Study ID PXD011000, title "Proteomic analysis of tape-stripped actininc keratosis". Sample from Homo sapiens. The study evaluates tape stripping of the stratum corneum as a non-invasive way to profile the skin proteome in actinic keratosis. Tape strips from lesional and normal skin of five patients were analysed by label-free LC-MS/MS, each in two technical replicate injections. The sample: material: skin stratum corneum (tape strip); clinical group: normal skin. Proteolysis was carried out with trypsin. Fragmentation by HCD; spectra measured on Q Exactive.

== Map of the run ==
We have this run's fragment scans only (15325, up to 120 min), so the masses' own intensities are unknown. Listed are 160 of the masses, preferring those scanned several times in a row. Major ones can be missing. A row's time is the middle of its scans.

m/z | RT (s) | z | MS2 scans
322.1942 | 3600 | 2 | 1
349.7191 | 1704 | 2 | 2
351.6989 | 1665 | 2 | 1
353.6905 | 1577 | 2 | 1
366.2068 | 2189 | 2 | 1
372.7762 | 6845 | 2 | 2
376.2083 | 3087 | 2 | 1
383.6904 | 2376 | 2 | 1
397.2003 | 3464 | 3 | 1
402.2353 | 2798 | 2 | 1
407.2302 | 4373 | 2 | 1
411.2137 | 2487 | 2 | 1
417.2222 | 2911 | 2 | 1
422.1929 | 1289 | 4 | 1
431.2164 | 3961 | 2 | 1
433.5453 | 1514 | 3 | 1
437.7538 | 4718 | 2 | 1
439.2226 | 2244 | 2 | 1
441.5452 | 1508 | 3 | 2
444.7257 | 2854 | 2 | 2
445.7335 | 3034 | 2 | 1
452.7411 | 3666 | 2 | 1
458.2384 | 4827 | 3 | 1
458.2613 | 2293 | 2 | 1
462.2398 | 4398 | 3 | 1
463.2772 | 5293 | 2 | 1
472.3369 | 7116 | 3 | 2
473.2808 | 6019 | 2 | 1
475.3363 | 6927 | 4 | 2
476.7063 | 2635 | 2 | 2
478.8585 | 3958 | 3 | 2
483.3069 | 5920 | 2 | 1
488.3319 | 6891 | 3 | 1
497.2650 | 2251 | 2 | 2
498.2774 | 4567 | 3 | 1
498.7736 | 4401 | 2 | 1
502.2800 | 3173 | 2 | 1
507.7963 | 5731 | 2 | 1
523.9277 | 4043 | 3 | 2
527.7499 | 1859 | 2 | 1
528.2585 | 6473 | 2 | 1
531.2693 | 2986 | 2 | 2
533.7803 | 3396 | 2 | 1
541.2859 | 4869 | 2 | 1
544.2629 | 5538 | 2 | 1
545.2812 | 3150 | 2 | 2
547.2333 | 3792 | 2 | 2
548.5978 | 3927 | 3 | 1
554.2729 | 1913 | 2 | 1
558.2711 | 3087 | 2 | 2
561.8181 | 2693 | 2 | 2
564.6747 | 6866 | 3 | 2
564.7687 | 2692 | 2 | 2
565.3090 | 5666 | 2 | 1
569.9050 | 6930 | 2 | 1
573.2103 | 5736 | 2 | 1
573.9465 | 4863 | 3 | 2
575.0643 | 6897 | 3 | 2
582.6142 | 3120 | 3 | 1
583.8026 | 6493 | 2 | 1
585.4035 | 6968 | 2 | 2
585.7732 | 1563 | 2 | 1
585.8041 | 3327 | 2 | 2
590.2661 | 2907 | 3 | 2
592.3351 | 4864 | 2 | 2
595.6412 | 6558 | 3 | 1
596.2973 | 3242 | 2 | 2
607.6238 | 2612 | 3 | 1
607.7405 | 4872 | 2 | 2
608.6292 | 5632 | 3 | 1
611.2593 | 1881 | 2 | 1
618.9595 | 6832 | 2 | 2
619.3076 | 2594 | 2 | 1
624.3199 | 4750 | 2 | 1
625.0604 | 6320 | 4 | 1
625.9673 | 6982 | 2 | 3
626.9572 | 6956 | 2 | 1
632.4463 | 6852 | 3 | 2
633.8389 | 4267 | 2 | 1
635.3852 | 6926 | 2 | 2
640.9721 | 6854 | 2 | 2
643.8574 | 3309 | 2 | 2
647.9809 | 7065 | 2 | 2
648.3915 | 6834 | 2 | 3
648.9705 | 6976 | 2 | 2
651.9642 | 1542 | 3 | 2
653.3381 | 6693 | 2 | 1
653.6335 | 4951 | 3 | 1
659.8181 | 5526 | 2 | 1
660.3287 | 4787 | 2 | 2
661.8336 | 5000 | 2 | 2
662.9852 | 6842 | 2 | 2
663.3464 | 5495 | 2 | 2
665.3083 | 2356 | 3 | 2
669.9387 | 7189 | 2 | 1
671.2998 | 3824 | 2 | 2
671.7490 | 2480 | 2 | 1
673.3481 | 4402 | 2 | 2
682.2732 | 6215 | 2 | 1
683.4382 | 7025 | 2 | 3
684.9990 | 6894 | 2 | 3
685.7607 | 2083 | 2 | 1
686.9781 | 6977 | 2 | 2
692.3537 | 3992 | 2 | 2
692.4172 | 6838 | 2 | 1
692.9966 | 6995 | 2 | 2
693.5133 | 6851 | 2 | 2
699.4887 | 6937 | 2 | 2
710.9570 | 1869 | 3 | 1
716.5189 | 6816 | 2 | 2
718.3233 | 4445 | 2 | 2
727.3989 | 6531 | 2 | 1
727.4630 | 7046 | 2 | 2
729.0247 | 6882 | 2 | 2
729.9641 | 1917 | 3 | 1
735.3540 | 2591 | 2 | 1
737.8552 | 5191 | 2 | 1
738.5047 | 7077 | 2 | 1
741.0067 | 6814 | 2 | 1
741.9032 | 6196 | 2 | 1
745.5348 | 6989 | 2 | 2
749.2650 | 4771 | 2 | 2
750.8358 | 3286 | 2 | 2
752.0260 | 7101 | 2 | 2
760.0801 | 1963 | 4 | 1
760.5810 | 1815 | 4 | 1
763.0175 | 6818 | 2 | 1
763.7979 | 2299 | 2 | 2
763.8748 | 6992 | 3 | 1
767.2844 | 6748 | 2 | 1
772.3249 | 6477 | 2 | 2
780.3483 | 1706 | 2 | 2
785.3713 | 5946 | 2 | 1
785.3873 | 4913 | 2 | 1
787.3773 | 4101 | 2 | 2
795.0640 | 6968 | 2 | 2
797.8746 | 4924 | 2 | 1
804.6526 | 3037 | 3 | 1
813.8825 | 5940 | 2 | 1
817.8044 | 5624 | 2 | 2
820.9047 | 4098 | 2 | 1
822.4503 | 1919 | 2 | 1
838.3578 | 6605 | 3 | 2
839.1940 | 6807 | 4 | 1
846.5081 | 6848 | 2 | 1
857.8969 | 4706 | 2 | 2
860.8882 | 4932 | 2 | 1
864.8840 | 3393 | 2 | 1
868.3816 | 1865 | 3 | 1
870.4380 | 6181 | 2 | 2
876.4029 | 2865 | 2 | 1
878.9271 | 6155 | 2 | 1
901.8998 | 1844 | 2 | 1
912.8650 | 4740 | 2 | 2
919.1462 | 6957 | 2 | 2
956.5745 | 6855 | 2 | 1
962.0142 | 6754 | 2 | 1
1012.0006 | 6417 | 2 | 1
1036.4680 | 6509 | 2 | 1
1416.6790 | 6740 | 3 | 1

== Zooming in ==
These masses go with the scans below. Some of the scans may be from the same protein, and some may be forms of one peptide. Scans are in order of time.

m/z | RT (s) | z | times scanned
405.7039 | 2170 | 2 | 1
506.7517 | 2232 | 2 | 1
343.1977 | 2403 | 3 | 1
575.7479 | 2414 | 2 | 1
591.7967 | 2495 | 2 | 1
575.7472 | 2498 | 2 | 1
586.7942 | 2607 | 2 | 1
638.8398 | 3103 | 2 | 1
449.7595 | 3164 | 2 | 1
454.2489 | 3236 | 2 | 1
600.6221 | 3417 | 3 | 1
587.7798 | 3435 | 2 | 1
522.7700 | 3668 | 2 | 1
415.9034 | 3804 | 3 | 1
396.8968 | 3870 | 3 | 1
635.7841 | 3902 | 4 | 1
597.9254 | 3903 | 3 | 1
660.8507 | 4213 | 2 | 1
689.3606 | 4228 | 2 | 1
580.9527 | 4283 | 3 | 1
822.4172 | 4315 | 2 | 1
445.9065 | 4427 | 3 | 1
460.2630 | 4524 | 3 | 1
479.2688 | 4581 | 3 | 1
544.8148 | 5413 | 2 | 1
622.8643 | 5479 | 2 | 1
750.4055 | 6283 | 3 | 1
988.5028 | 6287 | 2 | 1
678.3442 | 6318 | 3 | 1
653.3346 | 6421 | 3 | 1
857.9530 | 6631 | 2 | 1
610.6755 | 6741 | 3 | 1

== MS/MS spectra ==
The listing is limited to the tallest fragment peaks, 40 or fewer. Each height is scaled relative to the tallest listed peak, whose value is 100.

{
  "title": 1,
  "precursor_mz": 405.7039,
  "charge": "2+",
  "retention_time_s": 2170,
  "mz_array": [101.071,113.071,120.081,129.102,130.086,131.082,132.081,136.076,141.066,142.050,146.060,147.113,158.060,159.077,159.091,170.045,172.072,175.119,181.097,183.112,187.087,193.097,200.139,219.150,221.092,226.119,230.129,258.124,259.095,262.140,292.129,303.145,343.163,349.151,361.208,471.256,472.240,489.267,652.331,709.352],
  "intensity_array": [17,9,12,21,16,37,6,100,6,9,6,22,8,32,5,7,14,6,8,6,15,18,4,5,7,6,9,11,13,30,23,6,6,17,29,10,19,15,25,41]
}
Peak identities:
- 147.113: y1 +K
- 262.140: y2 +D
- 361.208: y3 +V
- 489.267: y4 +Q
- 652.331: y5 +Y
- 709.352: y6 +G
- 159.077: b2 +TG
- 129.102: y1-18
- 130.086: y1-17
- 471.256: y4-18
- 472.240: y4-17
- 141.066: b2-18
- 131.082: a2
- 193.097: int(GY-28)
- 221.092: int(GY)
- 292.129: int(YQ)
- 343.163: int(QVD)
- 349.151: int(GYQ)
- 101.071: immonium Q
- 136.076: immonium Y
Leading candidate: TGYQVDK (99%)
Protein: Cystatin-A (CSTA, P01040)

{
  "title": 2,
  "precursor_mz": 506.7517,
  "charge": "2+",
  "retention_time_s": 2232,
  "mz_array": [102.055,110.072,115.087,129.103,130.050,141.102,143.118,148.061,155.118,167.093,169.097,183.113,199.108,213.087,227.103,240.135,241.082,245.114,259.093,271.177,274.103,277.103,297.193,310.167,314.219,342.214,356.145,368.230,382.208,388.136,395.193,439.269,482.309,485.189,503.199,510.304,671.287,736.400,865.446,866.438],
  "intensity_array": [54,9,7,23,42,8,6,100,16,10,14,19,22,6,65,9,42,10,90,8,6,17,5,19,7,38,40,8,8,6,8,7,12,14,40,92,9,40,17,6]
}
Peak identities:
- 148.061: y1 +E
- 277.103: y2 +E
- 503.199: y4 +PE
- 671.287: y6 +PA
- 271.177: b3 +KAA
- 342.214: b4 +A
- 439.269: b5 +P
- 510.304: b6 +A
- 736.400: b8 +PE
- 865.446: b9 +E
- 130.050: y1-18
- 259.093: y2-18
- 388.136: y3-18
- 485.189: y4-18
- 183.113: b2-17
- 314.219: a4
- 482.309: a6
- 141.102: int(AP-28)
- 169.097: int(AP)
- 199.108: int(PE-28)
- 227.103: int(PE)
- 240.135: int(AAP)
- 356.145: int(PEE)
- 395.193: int(PAPE)
- 102.055: immonium E
Leading candidate: KAAAPAPEEE (99%)
Protein: Elongation factor 1-gamma (EEF1G, P26641)

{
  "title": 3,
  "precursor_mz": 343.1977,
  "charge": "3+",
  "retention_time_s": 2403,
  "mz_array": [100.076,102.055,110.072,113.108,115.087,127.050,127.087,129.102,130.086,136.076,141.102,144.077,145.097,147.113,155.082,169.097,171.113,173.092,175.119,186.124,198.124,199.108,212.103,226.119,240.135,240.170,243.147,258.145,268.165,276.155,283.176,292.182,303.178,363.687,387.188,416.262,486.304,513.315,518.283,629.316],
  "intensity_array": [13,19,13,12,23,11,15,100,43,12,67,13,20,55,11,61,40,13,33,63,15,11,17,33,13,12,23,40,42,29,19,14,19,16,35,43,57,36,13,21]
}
Peak identities:
- 147.113: y1 +K
- 276.155: y2 +E
- 518.283: y4 +LE
- 130.086: y1-17
- 258.145: y2-18
- 387.188: y3-18
- 629.316: y5-17
- 363.687: y6-17^2+
- 268.165: b2-17
- 129.102: a1
- 102.055: immonium E
Leading candidate: [+57.0215]-VKPQLEEK (40%)
Protein: Cystatin-A (CSTA, P01040), if the peptide is right

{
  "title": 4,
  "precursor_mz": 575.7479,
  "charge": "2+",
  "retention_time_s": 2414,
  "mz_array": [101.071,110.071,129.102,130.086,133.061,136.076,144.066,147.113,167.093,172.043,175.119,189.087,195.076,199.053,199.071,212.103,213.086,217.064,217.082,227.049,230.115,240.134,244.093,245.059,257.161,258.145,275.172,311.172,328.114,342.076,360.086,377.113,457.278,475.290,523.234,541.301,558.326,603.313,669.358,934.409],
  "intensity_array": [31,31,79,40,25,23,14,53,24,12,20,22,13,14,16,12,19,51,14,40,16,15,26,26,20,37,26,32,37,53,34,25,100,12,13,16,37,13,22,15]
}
Peak identities:
- 175.119: y1 +R
- 603.313: y4 +E[+57.0215]EI
- 934.409: y7 +DSE
- 217.082: b2 +DT
- 199.071: b2-18
- 189.087: a2
Leading candidate: DTDSEE[+57.0215]EIR (20%); or DTDSEEE[+57.0215]IR (15%)
These differ only in where the modification sits.
Protein: Calmodulin-1 (CALM1, P0DP23), if the peptide is right

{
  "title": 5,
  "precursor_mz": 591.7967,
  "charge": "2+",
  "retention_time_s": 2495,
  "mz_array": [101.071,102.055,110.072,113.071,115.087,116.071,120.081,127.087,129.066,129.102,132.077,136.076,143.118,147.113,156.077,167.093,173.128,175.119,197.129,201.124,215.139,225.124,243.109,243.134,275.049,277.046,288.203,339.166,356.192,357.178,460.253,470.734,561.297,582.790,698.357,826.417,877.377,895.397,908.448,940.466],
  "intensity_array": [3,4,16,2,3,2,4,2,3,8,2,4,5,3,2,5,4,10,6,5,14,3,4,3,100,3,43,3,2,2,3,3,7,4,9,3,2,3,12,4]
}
Peak identities:
- 175.119: y1 +R
- 288.203: y2 +L
- 460.253: y4 +GD
- 561.297: y5 +T
- 698.357: y6 +H
- 826.417: y7 +Q
- 940.466: y8 +N
- 470.734: y8^2+
- 243.134: b2 +EI
- 357.178: b3 +N
- 895.397: b8
- 225.124: b2-18
- 339.166: b3-18
- 877.377: b8-18
- 102.055: a1
- 215.139: a2
- 582.790: p-18^2+
- 243.109: int(NQ)
- 356.192: int(INQ)
- 101.071: immonium Q
- 110.072: immonium H
Leading candidate: EINQHTGDLR (99%)
Protein: Desmocollin-1 (DSC1, Q08554)

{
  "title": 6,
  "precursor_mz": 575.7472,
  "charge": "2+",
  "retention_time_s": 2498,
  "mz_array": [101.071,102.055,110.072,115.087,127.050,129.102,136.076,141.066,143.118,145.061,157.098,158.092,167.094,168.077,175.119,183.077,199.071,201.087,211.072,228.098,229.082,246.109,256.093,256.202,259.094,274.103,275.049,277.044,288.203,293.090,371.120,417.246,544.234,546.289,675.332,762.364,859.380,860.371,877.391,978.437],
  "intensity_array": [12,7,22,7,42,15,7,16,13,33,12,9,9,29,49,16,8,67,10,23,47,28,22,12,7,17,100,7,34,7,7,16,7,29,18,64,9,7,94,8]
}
Peak identities:
- 175.119: y1 +R
- 288.203: y2 +I
- 417.246: y3 +E
- 546.289: y4 +E
- 675.332: y5 +E
- 762.364: y6 +S
- 877.391: y7 +D
- 978.437: y8 +T
- 274.103: b2 +[+57.0215]-DT
- 158.092: y1-17
- 859.380: y7-18
- 860.371: y7-17
- 256.093: b2-18
- 371.120: b3-18
- 145.061: a1
- 246.109: a2
- 259.094: int(EE)
- 102.055: immonium E
Leading candidate: [+57.0215]-DTDSEEEIR (80%); or D[+57.0215]TDSEEEIR (10%)
These differ only in where the modification sits.
Protein: Calmodulin-1 (CALM1, P0DP23)

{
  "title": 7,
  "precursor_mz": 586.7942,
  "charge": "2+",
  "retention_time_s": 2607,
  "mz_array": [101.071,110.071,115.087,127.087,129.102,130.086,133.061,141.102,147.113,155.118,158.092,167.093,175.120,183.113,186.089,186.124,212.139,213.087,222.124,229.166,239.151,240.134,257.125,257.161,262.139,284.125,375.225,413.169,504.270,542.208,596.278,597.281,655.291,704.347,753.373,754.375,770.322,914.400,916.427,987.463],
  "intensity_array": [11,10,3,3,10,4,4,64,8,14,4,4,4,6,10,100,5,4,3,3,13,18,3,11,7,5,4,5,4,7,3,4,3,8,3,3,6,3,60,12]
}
Peak identities:
- 147.113: y1 +K
- 262.139: y2 +D
- 375.225: y3 +L
- 504.270: y4 +E
- 704.347: y6 +AE
- 916.427: y8 +PD
- 987.463: y9 +A
- 186.124: b1 +[+57.0215]-K
- 257.161: b2 +A
- 129.102: y1-18
- 130.086: y1-17
- 239.151: b2-18
- 240.134: b2-17
- 229.166: a2
- 213.087: int(PD)
- 284.125: int(APD)
- 413.169: int(PDAE)
- 542.208: int(PDAEE)
- 655.291: int(PDAEEL)
Leading candidate: [+57.0215]-KAPDAEELDK (90%)
Protein: Carboxypeptidase A4 (CPA4, Q9UI42)

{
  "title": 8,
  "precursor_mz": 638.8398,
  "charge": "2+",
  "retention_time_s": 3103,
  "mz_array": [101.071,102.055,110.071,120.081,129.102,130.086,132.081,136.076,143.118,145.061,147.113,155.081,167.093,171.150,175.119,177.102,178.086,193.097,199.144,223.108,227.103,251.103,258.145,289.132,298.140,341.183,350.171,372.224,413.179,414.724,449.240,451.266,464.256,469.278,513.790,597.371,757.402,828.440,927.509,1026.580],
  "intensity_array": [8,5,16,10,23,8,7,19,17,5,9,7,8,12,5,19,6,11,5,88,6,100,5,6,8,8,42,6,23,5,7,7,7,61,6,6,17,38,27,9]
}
Peak identities:
- 147.113: y1 +K
- 372.224: y3 +PQ
- 469.278: y4 +P
- 597.371: y5 +K
- 757.402: y6 +C[+57.0215]
- 828.440: y7 +A
- 414.724: y7^2+
- 927.509: y8 +V
- 464.256: y8^2+
- 1026.580: y9 +V
- 513.790: y9^2+
- 251.103: b2 +SY
- 350.171: b3 +V
- 449.240: b4 +V
- 129.102: y1-18
- 130.086: y1-17
- 258.145: y2-17
- 451.266: y4-18
- 223.108: a2
- 171.150: int(VV-28)
- 199.144: int(VV)
- 289.132: int(C[+57.0215]K)
- 101.071: immonium Q
- 136.076: immonium Y
Leading candidate: SYVVAC[+57.0215]KPPQK (99%)
Protein: Ribonuclease 7 (RNASE7, Q9H1E1)

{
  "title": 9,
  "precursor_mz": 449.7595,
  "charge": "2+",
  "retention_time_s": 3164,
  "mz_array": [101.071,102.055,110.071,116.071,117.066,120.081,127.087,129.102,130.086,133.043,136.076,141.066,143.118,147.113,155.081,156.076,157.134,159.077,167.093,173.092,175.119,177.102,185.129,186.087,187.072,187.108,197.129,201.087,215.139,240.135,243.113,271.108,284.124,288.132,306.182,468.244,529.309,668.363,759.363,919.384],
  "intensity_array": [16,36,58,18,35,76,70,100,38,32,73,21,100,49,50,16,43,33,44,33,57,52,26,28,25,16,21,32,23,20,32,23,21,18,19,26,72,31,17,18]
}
Peak identities:
- 147.113: y1 +K
- 468.244: y4 +SSF
- 668.363: y6 +SI
- 129.102: y1-18
- 130.086: y1-17
- 120.081: immonium F
Leading candidate: KTSISSFK via the M+1 peak (70%)
Protein: Plastin-1 (PLS1, Q14651), if the peptide is right

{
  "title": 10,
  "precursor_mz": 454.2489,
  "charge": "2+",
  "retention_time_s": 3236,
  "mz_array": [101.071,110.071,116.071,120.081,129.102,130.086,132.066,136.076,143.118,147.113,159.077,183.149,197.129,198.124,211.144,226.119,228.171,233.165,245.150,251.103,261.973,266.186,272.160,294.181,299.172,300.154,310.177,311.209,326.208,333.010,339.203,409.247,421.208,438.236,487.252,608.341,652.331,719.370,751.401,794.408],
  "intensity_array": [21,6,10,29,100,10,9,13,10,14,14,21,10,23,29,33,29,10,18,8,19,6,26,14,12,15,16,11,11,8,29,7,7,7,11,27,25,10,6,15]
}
Peak identities:
- 147.113: y1 +K
- 310.177: y2 +Y
- 438.236: y3 +Q
- 608.341: y5 +AV
- 300.154: b2 +[+57.0215]-LE
- 129.102: y1-18
- 130.086: y1-17
- 421.208: y3-17
- 719.370: y6-18
- 143.118: a1
- 272.160: a2
- 299.172: int(AVQ)
- 101.071: immonium Q
- 136.076: immonium Y
Leading candidate: [+57.0215]-LEAVQYK (70%); or LE[+57.0215]AVQYK (20%)
These differ only in where the modification sits.
Protein: Cystatin-A (CSTA, P01040)

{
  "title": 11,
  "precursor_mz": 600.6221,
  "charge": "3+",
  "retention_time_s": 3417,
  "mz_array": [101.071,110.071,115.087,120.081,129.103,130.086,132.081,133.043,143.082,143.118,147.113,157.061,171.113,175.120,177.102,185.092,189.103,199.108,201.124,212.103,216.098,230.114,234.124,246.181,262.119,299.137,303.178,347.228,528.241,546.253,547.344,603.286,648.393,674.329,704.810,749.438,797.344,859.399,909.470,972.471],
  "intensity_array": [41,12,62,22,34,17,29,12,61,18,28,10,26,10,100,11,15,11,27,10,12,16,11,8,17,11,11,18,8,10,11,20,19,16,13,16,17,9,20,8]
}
Peak identities:
- 147.113: y1 +K
- 246.181: y2 +V
- 347.228: y3 +T
- 547.344: y5 +TV
- 648.393: y6 +T
- 749.438: y7 +T
- 909.470: y8 +C[+57.0215]
- 143.082: b2 +AA
- 230.114: b3 +S
- 546.253: b6 +SQT
- 129.103: y1-18
- 130.086: y1-17
- 212.103: b3-18
- 299.137: b4-18
- 528.241: b6-18
- 115.087: a2
- 101.071: immonium Q
- 133.043: immonium C(cam)
Leading candidate: AASSQTPTM[+15.9949]C[+57.0215]TTTVTVK (99%)
Protein: Desmocollin-1 (DSC1, Q08554)

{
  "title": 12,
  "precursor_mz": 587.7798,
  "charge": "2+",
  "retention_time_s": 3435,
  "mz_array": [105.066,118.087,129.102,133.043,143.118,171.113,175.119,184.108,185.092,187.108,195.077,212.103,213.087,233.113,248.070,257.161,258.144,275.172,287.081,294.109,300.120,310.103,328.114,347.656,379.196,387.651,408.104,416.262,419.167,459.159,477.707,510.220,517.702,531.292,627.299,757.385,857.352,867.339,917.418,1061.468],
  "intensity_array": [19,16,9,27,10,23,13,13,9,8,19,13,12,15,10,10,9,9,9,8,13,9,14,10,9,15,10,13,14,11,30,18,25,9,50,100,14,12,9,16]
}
Peak identities:
- 175.119: y1 +R
- 416.262: y3 +QL
- 531.292: y4 +D
- 757.385: y6 +PE
- 379.196: y6^2+
- 917.418: y7 +C[+57.0215]
- 1061.468: y9 +GS
- 171.113: b2 +LG
- 258.144: b3 +S
- 143.118: a2
- 133.043: immonium C(cam)
Leading candidate: LGSC[+57.0215]PEDQLR (99%)
Protein: WAP four-disulfide core domain protein 5 (WFDC5, Q8TCV5)

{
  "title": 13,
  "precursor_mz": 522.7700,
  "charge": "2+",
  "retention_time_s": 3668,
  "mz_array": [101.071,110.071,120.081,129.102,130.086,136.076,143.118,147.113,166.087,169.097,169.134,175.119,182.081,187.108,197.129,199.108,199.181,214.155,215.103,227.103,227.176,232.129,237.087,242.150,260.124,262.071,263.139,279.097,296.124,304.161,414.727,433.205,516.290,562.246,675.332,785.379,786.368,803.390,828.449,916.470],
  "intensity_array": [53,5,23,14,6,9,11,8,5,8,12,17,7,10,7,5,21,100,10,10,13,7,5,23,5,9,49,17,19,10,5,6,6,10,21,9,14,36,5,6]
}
Peak identities:
- 175.119: y1 +R
- 304.161: y2 +E
- 433.205: y3 +E
- 562.246: y4 +E
- 675.332: y5 +L
- 803.390: y6 +Q
- 916.470: y7 +L
- 242.150: b2 +[+57.0215]-AL
- 785.379: y6-18
- 786.368: y6-17
- 101.071: a1
- 214.155: a2
Leading candidate: [+57.0215]-ALQLEEER (80%)
Protein: Ezrin (EZR, P15311), if the peptide is right

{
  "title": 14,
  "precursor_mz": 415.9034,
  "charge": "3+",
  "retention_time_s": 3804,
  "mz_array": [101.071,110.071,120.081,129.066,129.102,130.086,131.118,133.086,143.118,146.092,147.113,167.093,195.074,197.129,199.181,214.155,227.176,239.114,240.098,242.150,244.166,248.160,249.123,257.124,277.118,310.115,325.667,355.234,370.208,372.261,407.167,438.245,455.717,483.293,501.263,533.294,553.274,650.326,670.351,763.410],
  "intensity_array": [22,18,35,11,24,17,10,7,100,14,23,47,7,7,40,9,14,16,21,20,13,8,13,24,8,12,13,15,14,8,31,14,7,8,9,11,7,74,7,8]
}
Peak identities:
- 147.113: y1 +K
- 244.166: y2 +P
- 438.245: y3 +H[+57.0215]
- 553.274: y4 +D
- 650.326: y5 +P
- 325.667: y5^2+
- 763.410: y6 +I
- 227.176: b2 +IL
- 355.234: b3 +Q
- 483.293: b4 +Q
- 129.102: y1-18
- 130.086: y1-17
- 501.263: y8-18^2+
- 199.181: a2
- 370.208: int(LQQ)
- 407.167: int(PDH[+57.0215])
- 101.071: immonium Q
- 110.071: immonium H
Leading candidate: ILQQIPDH[+57.0215]PK (75%)
Protein: Desmocollin-1 (DSC1, Q08554), if the peptide is right

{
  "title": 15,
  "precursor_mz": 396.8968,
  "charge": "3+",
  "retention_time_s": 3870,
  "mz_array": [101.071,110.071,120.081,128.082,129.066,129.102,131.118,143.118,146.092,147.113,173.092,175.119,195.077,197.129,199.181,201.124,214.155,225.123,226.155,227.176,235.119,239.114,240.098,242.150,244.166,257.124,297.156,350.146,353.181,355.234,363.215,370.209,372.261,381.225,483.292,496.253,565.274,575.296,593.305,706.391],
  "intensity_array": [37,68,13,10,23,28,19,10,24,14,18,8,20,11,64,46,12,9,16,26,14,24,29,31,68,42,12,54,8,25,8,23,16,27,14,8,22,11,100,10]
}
Peak identities:
- 147.113: y1 +K
- 244.166: y2 +P
- 381.225: y3 +H
- 496.253: y4 +D
- 593.305: y5 +P
- 297.156: y5^2+
- 706.391: y6 +I
- 227.176: b2 +IL
- 355.234: b3 +Q
- 483.292: b4 +Q
- 129.102: y1-18
- 226.155: y2-18
- 363.215: y3-18
- 575.296: y5-18
- 199.181: a2
- 214.155: int(LQ-28)
- 235.119: int(HP)
- 242.150: int(LQ)
- 257.124: int(QQ)
- 350.146: int(PDH)
- 370.209: int(LQQ)
- 101.071: immonium Q
- 110.071: immonium H
Leading candidate: ILQQIPDHPK (99%)
Protein: Desmocollin-1 (DSC1, Q08554)

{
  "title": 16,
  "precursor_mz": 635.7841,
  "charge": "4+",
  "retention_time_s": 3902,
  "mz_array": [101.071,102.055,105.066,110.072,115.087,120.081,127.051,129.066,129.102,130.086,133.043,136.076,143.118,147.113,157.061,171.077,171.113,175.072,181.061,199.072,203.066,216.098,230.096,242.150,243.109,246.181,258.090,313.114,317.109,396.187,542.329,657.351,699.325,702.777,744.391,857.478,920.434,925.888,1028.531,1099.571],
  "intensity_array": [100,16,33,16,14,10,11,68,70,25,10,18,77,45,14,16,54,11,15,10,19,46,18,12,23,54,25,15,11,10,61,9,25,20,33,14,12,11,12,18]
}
Peak identities:
- 147.113: y1 +K
- 246.181: y2 +V
- 699.325: y18^3+
- 129.066: b2 +GA
- 216.098: b3 +S
- 925.888: b17^2+
- 129.102: y1-18
- 130.086: y1-17
- 313.114: b4-18
- 101.071: a2
- 317.109: int(SDN)
- 102.055: immonium E
- 110.072: immonium H
- 133.043: immonium C(cam)
- 136.076: immonium Y
Leading candidate: GASDNPC[+57.0215]SEVYHGPH[+57.0215]ANSEVEVK (15%); or GASDNPC[+57.0215]SEVYH[+57.0215]GPHANSEVEVK (15%)
These differ only in where the modification sits.
Protein: Carboxypeptidase A4 (CPA4, Q9UI42), if the peptide is right

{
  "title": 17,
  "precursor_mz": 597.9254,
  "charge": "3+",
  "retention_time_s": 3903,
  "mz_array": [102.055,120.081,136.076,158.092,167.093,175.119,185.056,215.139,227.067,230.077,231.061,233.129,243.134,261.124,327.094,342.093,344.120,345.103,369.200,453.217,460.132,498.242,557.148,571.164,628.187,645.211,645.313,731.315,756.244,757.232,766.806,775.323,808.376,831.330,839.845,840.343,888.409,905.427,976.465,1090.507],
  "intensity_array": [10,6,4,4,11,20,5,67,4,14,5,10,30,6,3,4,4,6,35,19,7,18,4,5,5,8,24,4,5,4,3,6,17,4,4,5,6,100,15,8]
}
Peak identities:
- 175.119: y1 +R
- 369.200: y2 +H[+57.0215]
- 498.242: y3 +E
- 645.313: y4 +F
- 808.376: y5 +Y
- 905.427: y6 +P
- 453.217: y6^2+
- 976.465: y7 +A
- 1090.507: y8 +N
- 775.323: y12^2+
- 839.845: y13^2+ +E
- 243.134: b2 +IE
- 158.092: y1-17
- 888.409: y6-17
- 766.806: y12-17^2+
- 831.330: y13-17^2+
- 215.139: a2
- 230.077: int(DN)
- 231.061: int(DD)
- 233.129: int(PY-28)
- 261.124: int(PY)
- 344.120: int(NDN)
- 345.103: int(DDN)
- 460.132: int(DDND)
- 731.315: int(PYFEH[+57.0215])
- 102.055: immonium E
- 120.081: immonium F
- 136.076: immonium Y
- 840.343: y13^2+ iso1
Leading candidate: IEDDNDNAPYFEH[+57.0215]R (90%)
Protein: Desmocollin-1 (DSC1, Q08554)

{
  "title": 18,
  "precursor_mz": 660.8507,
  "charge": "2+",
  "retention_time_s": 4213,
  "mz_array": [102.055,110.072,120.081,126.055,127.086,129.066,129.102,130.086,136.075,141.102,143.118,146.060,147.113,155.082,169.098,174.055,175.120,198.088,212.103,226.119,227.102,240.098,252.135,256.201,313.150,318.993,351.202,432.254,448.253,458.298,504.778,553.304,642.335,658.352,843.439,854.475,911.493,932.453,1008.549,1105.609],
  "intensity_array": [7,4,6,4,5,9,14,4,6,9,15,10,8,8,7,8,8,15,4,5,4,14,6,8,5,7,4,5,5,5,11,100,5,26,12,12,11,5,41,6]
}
Peak identities:
- 175.120: y1 +R
- 432.254: y4 +GSI
- 658.352: y6 +PE
- 854.475: y8 +PV
- 911.493: y9 +G
- 1008.549: y10 +P
- 504.778: y10^2+
- 1105.609: y11 +P
- 553.304: y11^2+
- 313.150: b4
- 198.088: b3-18
- 127.086: int(PG-28)
- 141.102: int(AP-28)
- 155.082: int(PG)
- 169.098: int(AP)
- 227.102: int(PE)
- 252.135: int(PPG)
- 351.202: int(PGPV)
- 448.253: int(PPGPV)
- 102.055: immonium E
Leading candidate: GSAPPGPVPEGSIR (99%)
Protein: Glutathione S-transferase omega-1 (GSTO1, P78417)

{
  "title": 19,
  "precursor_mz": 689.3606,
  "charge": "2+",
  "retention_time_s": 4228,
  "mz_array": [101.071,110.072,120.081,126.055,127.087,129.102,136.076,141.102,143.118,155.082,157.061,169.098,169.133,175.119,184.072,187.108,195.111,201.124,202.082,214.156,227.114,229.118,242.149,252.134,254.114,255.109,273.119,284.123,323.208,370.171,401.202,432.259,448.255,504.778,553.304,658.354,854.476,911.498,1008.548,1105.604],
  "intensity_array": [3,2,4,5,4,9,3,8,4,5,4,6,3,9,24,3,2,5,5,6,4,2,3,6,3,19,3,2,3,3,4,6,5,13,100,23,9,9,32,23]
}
Against scan 18, the neutral mass is about 57.02 Da heavier. Shared peaks include that scan's y4, y6, y8, y9, y10, y10^2+, y11 and y11^2+. Shifted by that mass: that scan's b4 to 370.171.
Peak identities:
- 175.119: y1 +R
- 432.259: y4 +GSI
- 658.354: y6 +PE
- 854.476: y8 +PV
- 911.498: y9 +G
- 1008.548: y10 +P
- 504.778: y10^2+
- 1105.604: y11 +P
- 553.304: y11^2+
- 202.082: b2 +[+57.0215]-GS
- 273.119: b3 +A
- 370.171: b4 +P
- 184.072: b2-18
- 255.109: b3-18
- 127.087: int(PG-28)
- 141.102: int(AP-28)
- 155.082: int(PG)
- 169.098: int(AP)
- 195.111: int(PP)
- 201.124: int(SI)
- 252.134: int(PPG)
- 284.123: int(PEG)
- 448.255: int(PPGPV)
Leading candidate: [+57.0215]-GSAPPGPVPEGSIR (70%)
Protein: Glutathione S-transferase omega-1 (GSTO1, P78417), if the peptide is right

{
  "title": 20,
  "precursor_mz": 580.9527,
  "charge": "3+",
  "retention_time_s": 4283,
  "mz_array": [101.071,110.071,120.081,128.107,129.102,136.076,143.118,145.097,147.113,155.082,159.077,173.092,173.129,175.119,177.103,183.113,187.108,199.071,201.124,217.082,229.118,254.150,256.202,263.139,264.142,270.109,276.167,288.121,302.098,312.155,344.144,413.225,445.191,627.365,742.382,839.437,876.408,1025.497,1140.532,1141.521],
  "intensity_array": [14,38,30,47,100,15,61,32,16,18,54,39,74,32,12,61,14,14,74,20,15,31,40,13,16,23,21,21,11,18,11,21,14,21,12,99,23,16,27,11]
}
Peak identities:
- 175.119: y1 +R
- 276.167: y2 +T
- 413.225: y3 +H
- 627.365: y5 +TL
- 742.382: y6 +D
- 839.437: y7 +P
- 1025.497: y8 +E[+57.0215]
- 1140.532: y9 +D
- 201.124: b2 +VT
- 183.113: b2-18
- 254.150: b3-18
- 173.129: a2
- 145.097: int(TA-28)
- 155.082: int(TA-18)
- 173.092: int(TA)
- 199.071: int(TD-18)
- 217.082: int(TD)
- 229.118: int(DL)
- 270.109: int(ATD-18)
- 288.121: int(ATD)
- 302.098: int(DE[+57.0215])
- 344.144: int(DLD)
- 445.191: int(TDLD)
- 110.071: immonium H
Leading candidate: VTATDLDE[+57.0215]PDTLHTR (70%)
Protein: Desmocollin-1 (DSC1, Q08554), if the peptide is right

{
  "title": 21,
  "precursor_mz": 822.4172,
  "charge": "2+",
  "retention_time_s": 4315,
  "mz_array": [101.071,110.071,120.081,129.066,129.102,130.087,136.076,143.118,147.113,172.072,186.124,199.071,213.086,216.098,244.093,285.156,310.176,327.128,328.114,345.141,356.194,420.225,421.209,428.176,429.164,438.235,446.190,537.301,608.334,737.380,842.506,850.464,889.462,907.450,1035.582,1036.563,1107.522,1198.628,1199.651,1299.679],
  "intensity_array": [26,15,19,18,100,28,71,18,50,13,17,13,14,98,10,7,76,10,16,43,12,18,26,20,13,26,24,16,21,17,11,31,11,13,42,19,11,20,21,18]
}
Peak identities:
- 147.113: y1 +K
- 310.176: y2 +Y
- 438.235: y3 +Q
- 537.301: y4 +V
- 608.334: y5 +A
- 737.380: y6 +E
- 850.464: y7 +L
- 1035.582: y9 +GK
- 1198.628: y10 +Y
- 1299.679: y11 +T
- 216.098: b2 +TN
- 345.141: b3 +E
- 446.190: b4 +T
- 907.450: b8
- 1107.522: b10 +EA
- 129.102: y1-18
- 130.087: y1-17
- 420.225: y3-18
- 421.209: y3-17
- 199.071: b2-17
- 327.128: b3-18
- 328.114: b3-17
- 428.176: b4-18
- 429.164: b4-17
- 186.124: int(GK)
- 244.093: int(NE)
- 101.071: immonium Q
- 136.076: immonium Y
Leading candidate: TNETYGKLEAVQYK (99%)
Protein: Cystatin-A (CSTA, P01040)

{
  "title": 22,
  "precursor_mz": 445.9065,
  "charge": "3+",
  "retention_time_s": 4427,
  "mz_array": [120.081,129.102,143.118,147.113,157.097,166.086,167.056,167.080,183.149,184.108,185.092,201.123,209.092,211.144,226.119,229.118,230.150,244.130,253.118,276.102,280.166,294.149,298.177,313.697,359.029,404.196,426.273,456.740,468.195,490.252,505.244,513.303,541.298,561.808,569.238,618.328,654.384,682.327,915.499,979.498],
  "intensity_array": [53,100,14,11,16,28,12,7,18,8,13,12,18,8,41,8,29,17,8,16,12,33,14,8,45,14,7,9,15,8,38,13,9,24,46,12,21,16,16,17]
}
Peak identities: none made
Leading candidate: unassigned

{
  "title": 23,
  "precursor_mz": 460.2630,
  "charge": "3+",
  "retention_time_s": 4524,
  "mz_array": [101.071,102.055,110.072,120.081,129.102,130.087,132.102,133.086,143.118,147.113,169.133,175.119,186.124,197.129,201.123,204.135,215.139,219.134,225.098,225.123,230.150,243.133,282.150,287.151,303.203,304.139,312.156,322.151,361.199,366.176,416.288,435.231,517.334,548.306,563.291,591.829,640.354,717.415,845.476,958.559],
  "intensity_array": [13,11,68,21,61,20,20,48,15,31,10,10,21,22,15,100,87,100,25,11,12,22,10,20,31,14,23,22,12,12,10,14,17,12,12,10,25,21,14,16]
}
Peak identities:
- 147.113: y1 +K
- 204.135: y2 +G
- 303.203: y3 +V
- 416.288: y4 +L
- 517.334: y5 +T
- 717.415: y7 +AE
- 845.476: y8 +Q
- 958.559: y9 +L
- 591.829: y11^2+ +SH
- 640.354: y12^2+ +P
- 197.129: b2 +VP
- 129.102: y1-18
- 130.087: y1-17
- 186.124: y2-18
- 169.133: a2
- 304.139: int(PSH-18)
- 322.151: int(PSH)
- 563.291: int(PSHLQ)
- 101.071: immonium Q
- 102.055: immonium E
- 110.072: immonium H
Leading candidate: VPSHLQAETLVGK (99%)
Protein: Desmocollin-1 (DSC1, Q08554)

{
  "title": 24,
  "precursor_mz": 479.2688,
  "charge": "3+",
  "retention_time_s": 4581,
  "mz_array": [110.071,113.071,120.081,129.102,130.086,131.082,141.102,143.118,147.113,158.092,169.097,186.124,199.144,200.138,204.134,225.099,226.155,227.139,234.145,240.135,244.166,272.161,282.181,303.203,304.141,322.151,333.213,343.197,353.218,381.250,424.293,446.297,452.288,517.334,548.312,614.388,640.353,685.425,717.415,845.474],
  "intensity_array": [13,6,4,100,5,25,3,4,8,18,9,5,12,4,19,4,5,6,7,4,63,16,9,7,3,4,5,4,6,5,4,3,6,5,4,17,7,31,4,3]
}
Against scan 23, the neutral mass is about 57.02 Da heavier. Recurring here: that scan's y1, y2, y3, y5, y7, y8 and y12^2+.
Peak identities:
- 147.113: y1 +K
- 204.134: y2 +G
- 303.203: y3 +V
- 517.334: y5 +TL
- 717.415: y7 +AE
- 845.474: y8 +Q
- 548.312: y10^2+ +HL
- 640.353: y12^2+ +PS
- 130.086: y1-17
- 186.124: y2-18
- 129.102: a1
- 226.155: a2
- 304.141: int(PSH-18)
- 322.151: int(PSH)
- 110.071: immonium H
Leading candidate: [+57.0215]-VPSHLQAETLVGK (85%)
Protein: Desmocollin-1 (DSC1, Q08554)

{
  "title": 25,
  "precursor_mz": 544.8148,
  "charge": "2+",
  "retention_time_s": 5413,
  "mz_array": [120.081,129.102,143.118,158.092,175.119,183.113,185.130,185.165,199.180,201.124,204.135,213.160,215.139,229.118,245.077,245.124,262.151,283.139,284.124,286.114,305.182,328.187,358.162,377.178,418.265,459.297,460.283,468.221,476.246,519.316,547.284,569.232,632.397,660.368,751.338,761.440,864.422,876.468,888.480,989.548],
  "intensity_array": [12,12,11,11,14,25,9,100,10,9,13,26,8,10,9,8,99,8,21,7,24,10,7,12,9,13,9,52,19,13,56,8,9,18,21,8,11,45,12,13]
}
Peak identities: none made
Leading candidate: unknown

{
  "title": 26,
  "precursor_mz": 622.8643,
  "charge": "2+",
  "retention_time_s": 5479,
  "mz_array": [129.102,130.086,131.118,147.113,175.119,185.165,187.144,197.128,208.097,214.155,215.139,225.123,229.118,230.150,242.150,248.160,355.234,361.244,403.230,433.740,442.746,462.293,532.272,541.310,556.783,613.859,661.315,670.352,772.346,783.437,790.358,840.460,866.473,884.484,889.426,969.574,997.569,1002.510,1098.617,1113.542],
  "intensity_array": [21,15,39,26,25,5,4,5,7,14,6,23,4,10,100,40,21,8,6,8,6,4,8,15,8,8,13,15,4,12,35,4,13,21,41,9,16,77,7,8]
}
Peak identities:
- 147.113: y1 +K
- 248.160: y2 +T
- 361.244: y3 +L
- 462.293: y4 +T
- 541.310: b4
- 670.352: b5 +E
- 783.437: b6 +L
- 884.484: b7 +T
- 442.746: b7^2+
- 997.569: b8 +L
- 1098.617: b9 +T
- 129.102: y1-18
- 130.086: y1-17
- 230.150: y2-18
- 866.473: b7-18
- 433.740: b7-18^2+
- 969.574: a8
- 613.859: p-18^2+
Leading candidate: [+57.0215]-RVLDELTLTK (45%); or RVLD[+57.0215]ELTLTK (10%)
These differ only in where the modification sits.
Protein: Keratin, type I cytoskeletal 10 (KRT10, P13645) (or a close relative), if the peptide is right

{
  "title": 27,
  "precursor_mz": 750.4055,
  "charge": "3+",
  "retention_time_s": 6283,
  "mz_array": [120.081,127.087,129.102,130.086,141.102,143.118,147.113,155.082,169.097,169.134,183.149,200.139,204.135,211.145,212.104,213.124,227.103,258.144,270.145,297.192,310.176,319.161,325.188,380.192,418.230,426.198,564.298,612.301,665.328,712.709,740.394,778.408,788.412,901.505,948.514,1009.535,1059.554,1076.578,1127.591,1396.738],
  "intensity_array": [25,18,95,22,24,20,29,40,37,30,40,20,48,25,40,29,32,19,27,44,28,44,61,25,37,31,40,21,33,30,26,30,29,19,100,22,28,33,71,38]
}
Peak identities:
- 147.113: y1 +K
- 319.161: y2 +D[+57.0215]
- 418.230: y3 +V
- 788.412: y6 +QEI
- 901.505: y7 +I
- 1127.591: y9 +PE
- 564.298: y9^2+
- 1396.738: y12 +PAT
- 712.709: y20^3+
- 211.145: b2 +IP
- 325.188: b4 +GG
- 129.102: y1-18
- 130.086: y1-17
- 1059.554: y20-18^2+
- 183.149: a2
- 297.192: a4
- 212.104: int(PGG)
- 258.144: int(GLS)
- 270.145: int(PAT)
Leading candidate: IPGGLSEAKPATPEIQEIVD[+57.0215]K (40%)
Protein: Cystatin-A (CSTA, P01040), if the peptide is right

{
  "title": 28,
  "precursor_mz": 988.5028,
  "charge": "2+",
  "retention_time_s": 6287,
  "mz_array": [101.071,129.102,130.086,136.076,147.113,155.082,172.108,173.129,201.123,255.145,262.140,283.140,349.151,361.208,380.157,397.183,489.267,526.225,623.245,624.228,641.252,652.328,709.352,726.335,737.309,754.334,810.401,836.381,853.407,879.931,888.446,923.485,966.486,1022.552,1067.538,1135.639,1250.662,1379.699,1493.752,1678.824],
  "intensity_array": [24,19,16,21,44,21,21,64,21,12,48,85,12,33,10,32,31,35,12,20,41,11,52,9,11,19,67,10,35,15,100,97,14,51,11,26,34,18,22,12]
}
Against scan 1, the neutral mass is about 1165.60 Da heavier. The peaks in common include that scan's y1, y2, y3, y4, y5 and y6.
Peak identities:
- 147.113: y1 +K
- 262.140: y2 +D
- 361.208: y3 +V
- 489.267: y4 +Q
- 652.328: y5 +Y
- 709.352: y6 +G
- 810.401: y7 +T
- 923.485: y8 +L
- 1022.552: y9 +V
- 1135.639: y10 +L
- 1250.662: y11 +D
- 1379.699: y12 +E
- 1493.752: y13 +N
- 1678.824: y15 +GQ
- 888.446: y16^2+ +P
- 201.123: b2 +SL
- 726.335: b7
- 129.102: y1-18
- 130.086: y1-17
- 879.931: y16-17^2+
- 173.129: a2
- 155.082: int(PG)
- 283.140: int(PGQ)
- 349.151: int(GYQ)
- 397.183: int(PGQN)
- 526.225: int(PGQNE)
- 641.252: int(PGQNED)
- 101.071: immonium Q
- 136.076: immonium Y
Leading candidate: SLPGQNEDLVLTGYQVDK (99%)
Protein: Cystatin-A (CSTA, P01040)

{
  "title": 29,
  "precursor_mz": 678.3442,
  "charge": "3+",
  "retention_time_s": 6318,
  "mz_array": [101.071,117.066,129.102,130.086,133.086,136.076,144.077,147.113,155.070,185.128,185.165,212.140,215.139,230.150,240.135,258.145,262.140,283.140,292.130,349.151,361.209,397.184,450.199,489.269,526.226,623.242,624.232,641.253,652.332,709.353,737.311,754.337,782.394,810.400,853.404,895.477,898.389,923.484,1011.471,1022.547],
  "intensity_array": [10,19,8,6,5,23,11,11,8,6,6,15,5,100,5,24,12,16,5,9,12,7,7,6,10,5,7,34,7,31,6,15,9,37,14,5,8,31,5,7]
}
Relative to scan 28, the neutral mass is about 57.02 Da heavier. Recurring here: scan 28's y2, y3, y4, y5, y6, y7, y8 and y9. Moved by the same mass: scan 28's b2 to 258.145.
Peak identities:
- 147.113: y1 +K
- 262.140: y2 +D
- 361.209: y3 +V
- 489.269: y4 +Q
- 652.332: y5 +Y
- 709.353: y6 +G
- 810.400: y7 +T
- 923.484: y8 +L
- 1022.547: y9 +V
- 258.145: b2 +[+57.0215]-SL
- 898.389: b8
- 1011.471: b9 +L
- 129.102: y1-18
- 130.086: y1-17
- 240.135: b2-18
- 117.066: a1
- 230.150: a2
- 215.139: int(LT)
- 283.140: int(PGQ)
- 292.130: int(YQ)
- 349.151: int(GYQ)
- 397.184: int(PGQN)
- 450.199: int(TGYQ)
- 526.226: int(PGQNE)
- 641.253: int(PGQNED)
- 101.071: immonium Q
- 136.076: immonium Y
Leading candidate: [+57.0215]-SLPGQNEDLVLTGYQVDK (70%)
Protein: Cystatin-A (CSTA, P01040), if the peptide is right

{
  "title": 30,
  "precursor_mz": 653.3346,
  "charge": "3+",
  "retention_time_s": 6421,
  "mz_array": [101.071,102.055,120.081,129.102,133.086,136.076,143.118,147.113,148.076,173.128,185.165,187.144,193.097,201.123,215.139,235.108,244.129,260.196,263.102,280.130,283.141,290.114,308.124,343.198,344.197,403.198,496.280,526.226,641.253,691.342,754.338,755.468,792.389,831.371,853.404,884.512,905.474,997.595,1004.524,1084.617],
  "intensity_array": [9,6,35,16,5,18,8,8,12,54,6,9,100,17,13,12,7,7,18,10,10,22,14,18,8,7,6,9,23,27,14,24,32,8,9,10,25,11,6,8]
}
Peak identities:
- 147.113: y1 +K
- 244.129: y2 +D[-18.0106]
- 343.198: y3 +V
- 691.342: y6 +GYQ
- 792.389: y7 +T
- 905.474: y8 +L
- 201.123: b2 +SL
- 129.102: y1-18
- 173.128: a2
- 283.141: int(PGQ)
- 526.226: int(PGQNE)
- 641.253: int(PGQNED)
- 101.071: immonium Q
- 102.055: immonium E
- 136.076: immonium Y
Leading candidate: SLPGQNEDLVLTGYQVD[-18.0106]K (40%)
Protein: Cystatin-A (CSTA, P01040), if the peptide is right

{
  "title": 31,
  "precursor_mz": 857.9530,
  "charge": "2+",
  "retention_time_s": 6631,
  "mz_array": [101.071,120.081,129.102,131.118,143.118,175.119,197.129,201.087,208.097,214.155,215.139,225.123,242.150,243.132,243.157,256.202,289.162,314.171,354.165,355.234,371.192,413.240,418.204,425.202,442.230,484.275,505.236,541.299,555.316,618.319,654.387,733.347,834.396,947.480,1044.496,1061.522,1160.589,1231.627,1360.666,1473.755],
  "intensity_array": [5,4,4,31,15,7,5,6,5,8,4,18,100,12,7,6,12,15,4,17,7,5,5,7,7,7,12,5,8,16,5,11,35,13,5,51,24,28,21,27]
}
Peak identities:
- 175.119: y1 +R
- 289.162: y2 +N
- 418.204: y3 +E
- 505.236: y4 +S
- 618.319: y5 +L
- 733.347: y6 +D
- 834.396: y7 +T
- 947.480: y8 +I
- 1061.522: y9 +N
- 1160.589: y10 +V
- 1231.627: y11 +A
- 1360.666: y12 +E
- 1473.755: y13 +L
- 242.150: b2 +LQ
- 355.234: b3 +L
- 484.275: b4 +E
- 555.316: b5 +A
- 654.387: b6 +V
- 1044.496: y9-17
- 225.123: b2-17
- 214.155: a2
- 197.129: int(IT-18)
- 201.087: int(EA)
- 215.139: int(IT)
- 243.132: int(LE)
- 314.171: int(LEA)
- 371.192: int(QLE)
- 413.240: int(LEAV)
- 442.230: int(QLEA)
- 101.071: immonium Q
Leading candidate: LQLEAVNITDLSENR (99%)
Protein: Interleukin-1 receptor antagonist protein (IL1RN, P18510)

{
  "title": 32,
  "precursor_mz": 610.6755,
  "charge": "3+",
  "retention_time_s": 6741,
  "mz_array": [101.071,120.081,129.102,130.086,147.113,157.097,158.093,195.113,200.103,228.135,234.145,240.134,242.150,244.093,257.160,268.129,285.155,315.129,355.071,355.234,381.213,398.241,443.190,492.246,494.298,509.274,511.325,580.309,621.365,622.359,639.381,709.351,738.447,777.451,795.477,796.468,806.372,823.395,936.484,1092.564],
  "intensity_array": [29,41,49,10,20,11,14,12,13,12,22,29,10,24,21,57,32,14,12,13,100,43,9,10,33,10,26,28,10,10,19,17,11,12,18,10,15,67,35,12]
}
Peak identities:
- 147.113: y1 +K
- 234.145: y2 +S
- 381.213: y3 +F
- 509.274: y4 +Q
- 580.309: y5 +A
- 709.351: y6 +E
- 823.395: y7 +N
- 936.484: y8 +I
- 1092.564: y10 +GV
- 285.155: b2 +[+57.0215]-QV
- 398.241: b3 +I
- 511.325: b4 +L
- 639.381: b5 +Q
- 738.447: b6 +V
- 795.477: b7 +G
- 129.102: y1-18
- 130.086: y1-17
- 492.246: y4-17
- 806.372: y7-17
- 268.129: b2-17
- 494.298: b4-17
- 621.365: b5-18
- 622.359: b5-17
- 158.093: a1
- 257.160: a2
- 157.097: int(VG)
- 200.103: int(AQ)
- 228.135: int(QV)
- 242.150: int(LQ)
- 244.093: int(NE)
- 315.129: int(NEA)
- 355.234: int(ILQ)
- 443.190: int(NEAQ)
- 101.071: immonium Q
- 120.081: immonium F
Leading candidate: [+57.0215]-QVILQVGVINEAQFSK (70%)
Protein: Desmocollin-1 (DSC1, Q08554), if the peptide is right

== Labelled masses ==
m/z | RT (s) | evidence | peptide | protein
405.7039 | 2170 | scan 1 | TGYQVDK | CSTA
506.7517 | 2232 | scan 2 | KAAAPAPEEE | EEF1G
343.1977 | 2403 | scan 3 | [+57.0215]-VKPQLEEK (only a guess) | CSTA, if the peptide is right
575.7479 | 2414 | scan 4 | DTDSEE[+57.0215]EIR (only a guess) | CALM1, if the peptide is right
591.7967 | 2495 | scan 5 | EINQHTGDLR | DSC1
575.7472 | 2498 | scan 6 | [+57.0215]-DTDSEEEIR (site uncertain) | CALM1
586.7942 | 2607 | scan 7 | [+57.0215]-KAPDAEELDK | CPA4
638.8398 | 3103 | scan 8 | SYVVAC[+57.0215]KPPQK | RNASE7
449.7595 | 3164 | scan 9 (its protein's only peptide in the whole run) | KTSISSFK via the M+1 peak (uncertain) | PLS1, if the peptide is right (rests on one peptide)
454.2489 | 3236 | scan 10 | [+57.0215]-LEAVQYK (site uncertain) | CSTA
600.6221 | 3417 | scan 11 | AASSQTPTM[+15.9949]C[+57.0215]TTTVTVK | DSC1
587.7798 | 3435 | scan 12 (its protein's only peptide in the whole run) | LGSC[+57.0215]PEDQLR | WFDC5 (rests on one peptide)
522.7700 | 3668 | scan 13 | [+57.0215]-ALQLEEER (uncertain) | EZR, if the peptide is right
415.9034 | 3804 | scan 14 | ILQQIPDH[+57.0215]PK (uncertain) | DSC1, if the peptide is right
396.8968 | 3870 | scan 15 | ILQQIPDHPK | DSC1
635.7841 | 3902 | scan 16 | GASDNPC[+57.0215]SEVYHGPH[+57.0215]ANSEVEVK (only a guess) | CPA4, if the peptide is right
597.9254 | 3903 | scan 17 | IEDDNDNAPYFEH[+57.0215]R | DSC1
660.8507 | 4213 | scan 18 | GSAPPGPVPEGSIR | GSTO1
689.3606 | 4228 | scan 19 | [+57.0215]-GSAPPGPVPEGSIR (uncertain) | GSTO1, if the peptide is right
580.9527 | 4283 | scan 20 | VTATDLDE[+57.0215]PDTLHTR (uncertain) | DSC1, if the peptide is right
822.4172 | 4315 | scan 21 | TNETYGKLEAVQYK | CSTA
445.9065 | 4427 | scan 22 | no label | -
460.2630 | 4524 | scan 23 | VPSHLQAETLVGK | DSC1
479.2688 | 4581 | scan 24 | [+57.0215]-VPSHLQAETLVGK | DSC1
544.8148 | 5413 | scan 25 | no label | -
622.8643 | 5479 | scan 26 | [+57.0215]-RVLDELTLTK (only a guess) | KRT10 (or a close relative), if the peptide is right
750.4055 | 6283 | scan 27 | IPGGLSEAKPATPEIQEIVD[+57.0215]K (only a guess) | CSTA, if the peptide is right
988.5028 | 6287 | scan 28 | SLPGQNEDLVLTGYQVDK | CSTA
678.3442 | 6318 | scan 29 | [+57.0215]-SLPGQNEDLVLTGYQVDK (uncertain) | CSTA, if the peptide is right
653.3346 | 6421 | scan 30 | SLPGQNEDLVLTGYQVD[-18.0106]K (only a guess) | CSTA, if the peptide is right
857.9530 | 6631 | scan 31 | LQLEAVNITDLSENR | IL1RN
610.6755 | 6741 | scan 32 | [+57.0215]-QVILQVGVINEAQFSK (uncertain) | DSC1, if the peptide is right

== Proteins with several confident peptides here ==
- Scans 1, 10, 21 and 28: 4 peptides of Cystatin-A (CSTA, P01040). These scans cover residues 31-44 and 72-89 of its 98 residues. Scans 3, 27, 29 and 30 may belong here too.
- Scans 5, 11, 15, 17, 23 and 24: 5 peptides of Desmocollin-1 (DSC1, Q08554). These scans cover residues 37-49, 232-245, 283-292, 445-461 and 519-528 of its 894 residues. Scans 14, 20 and 32 may belong here too.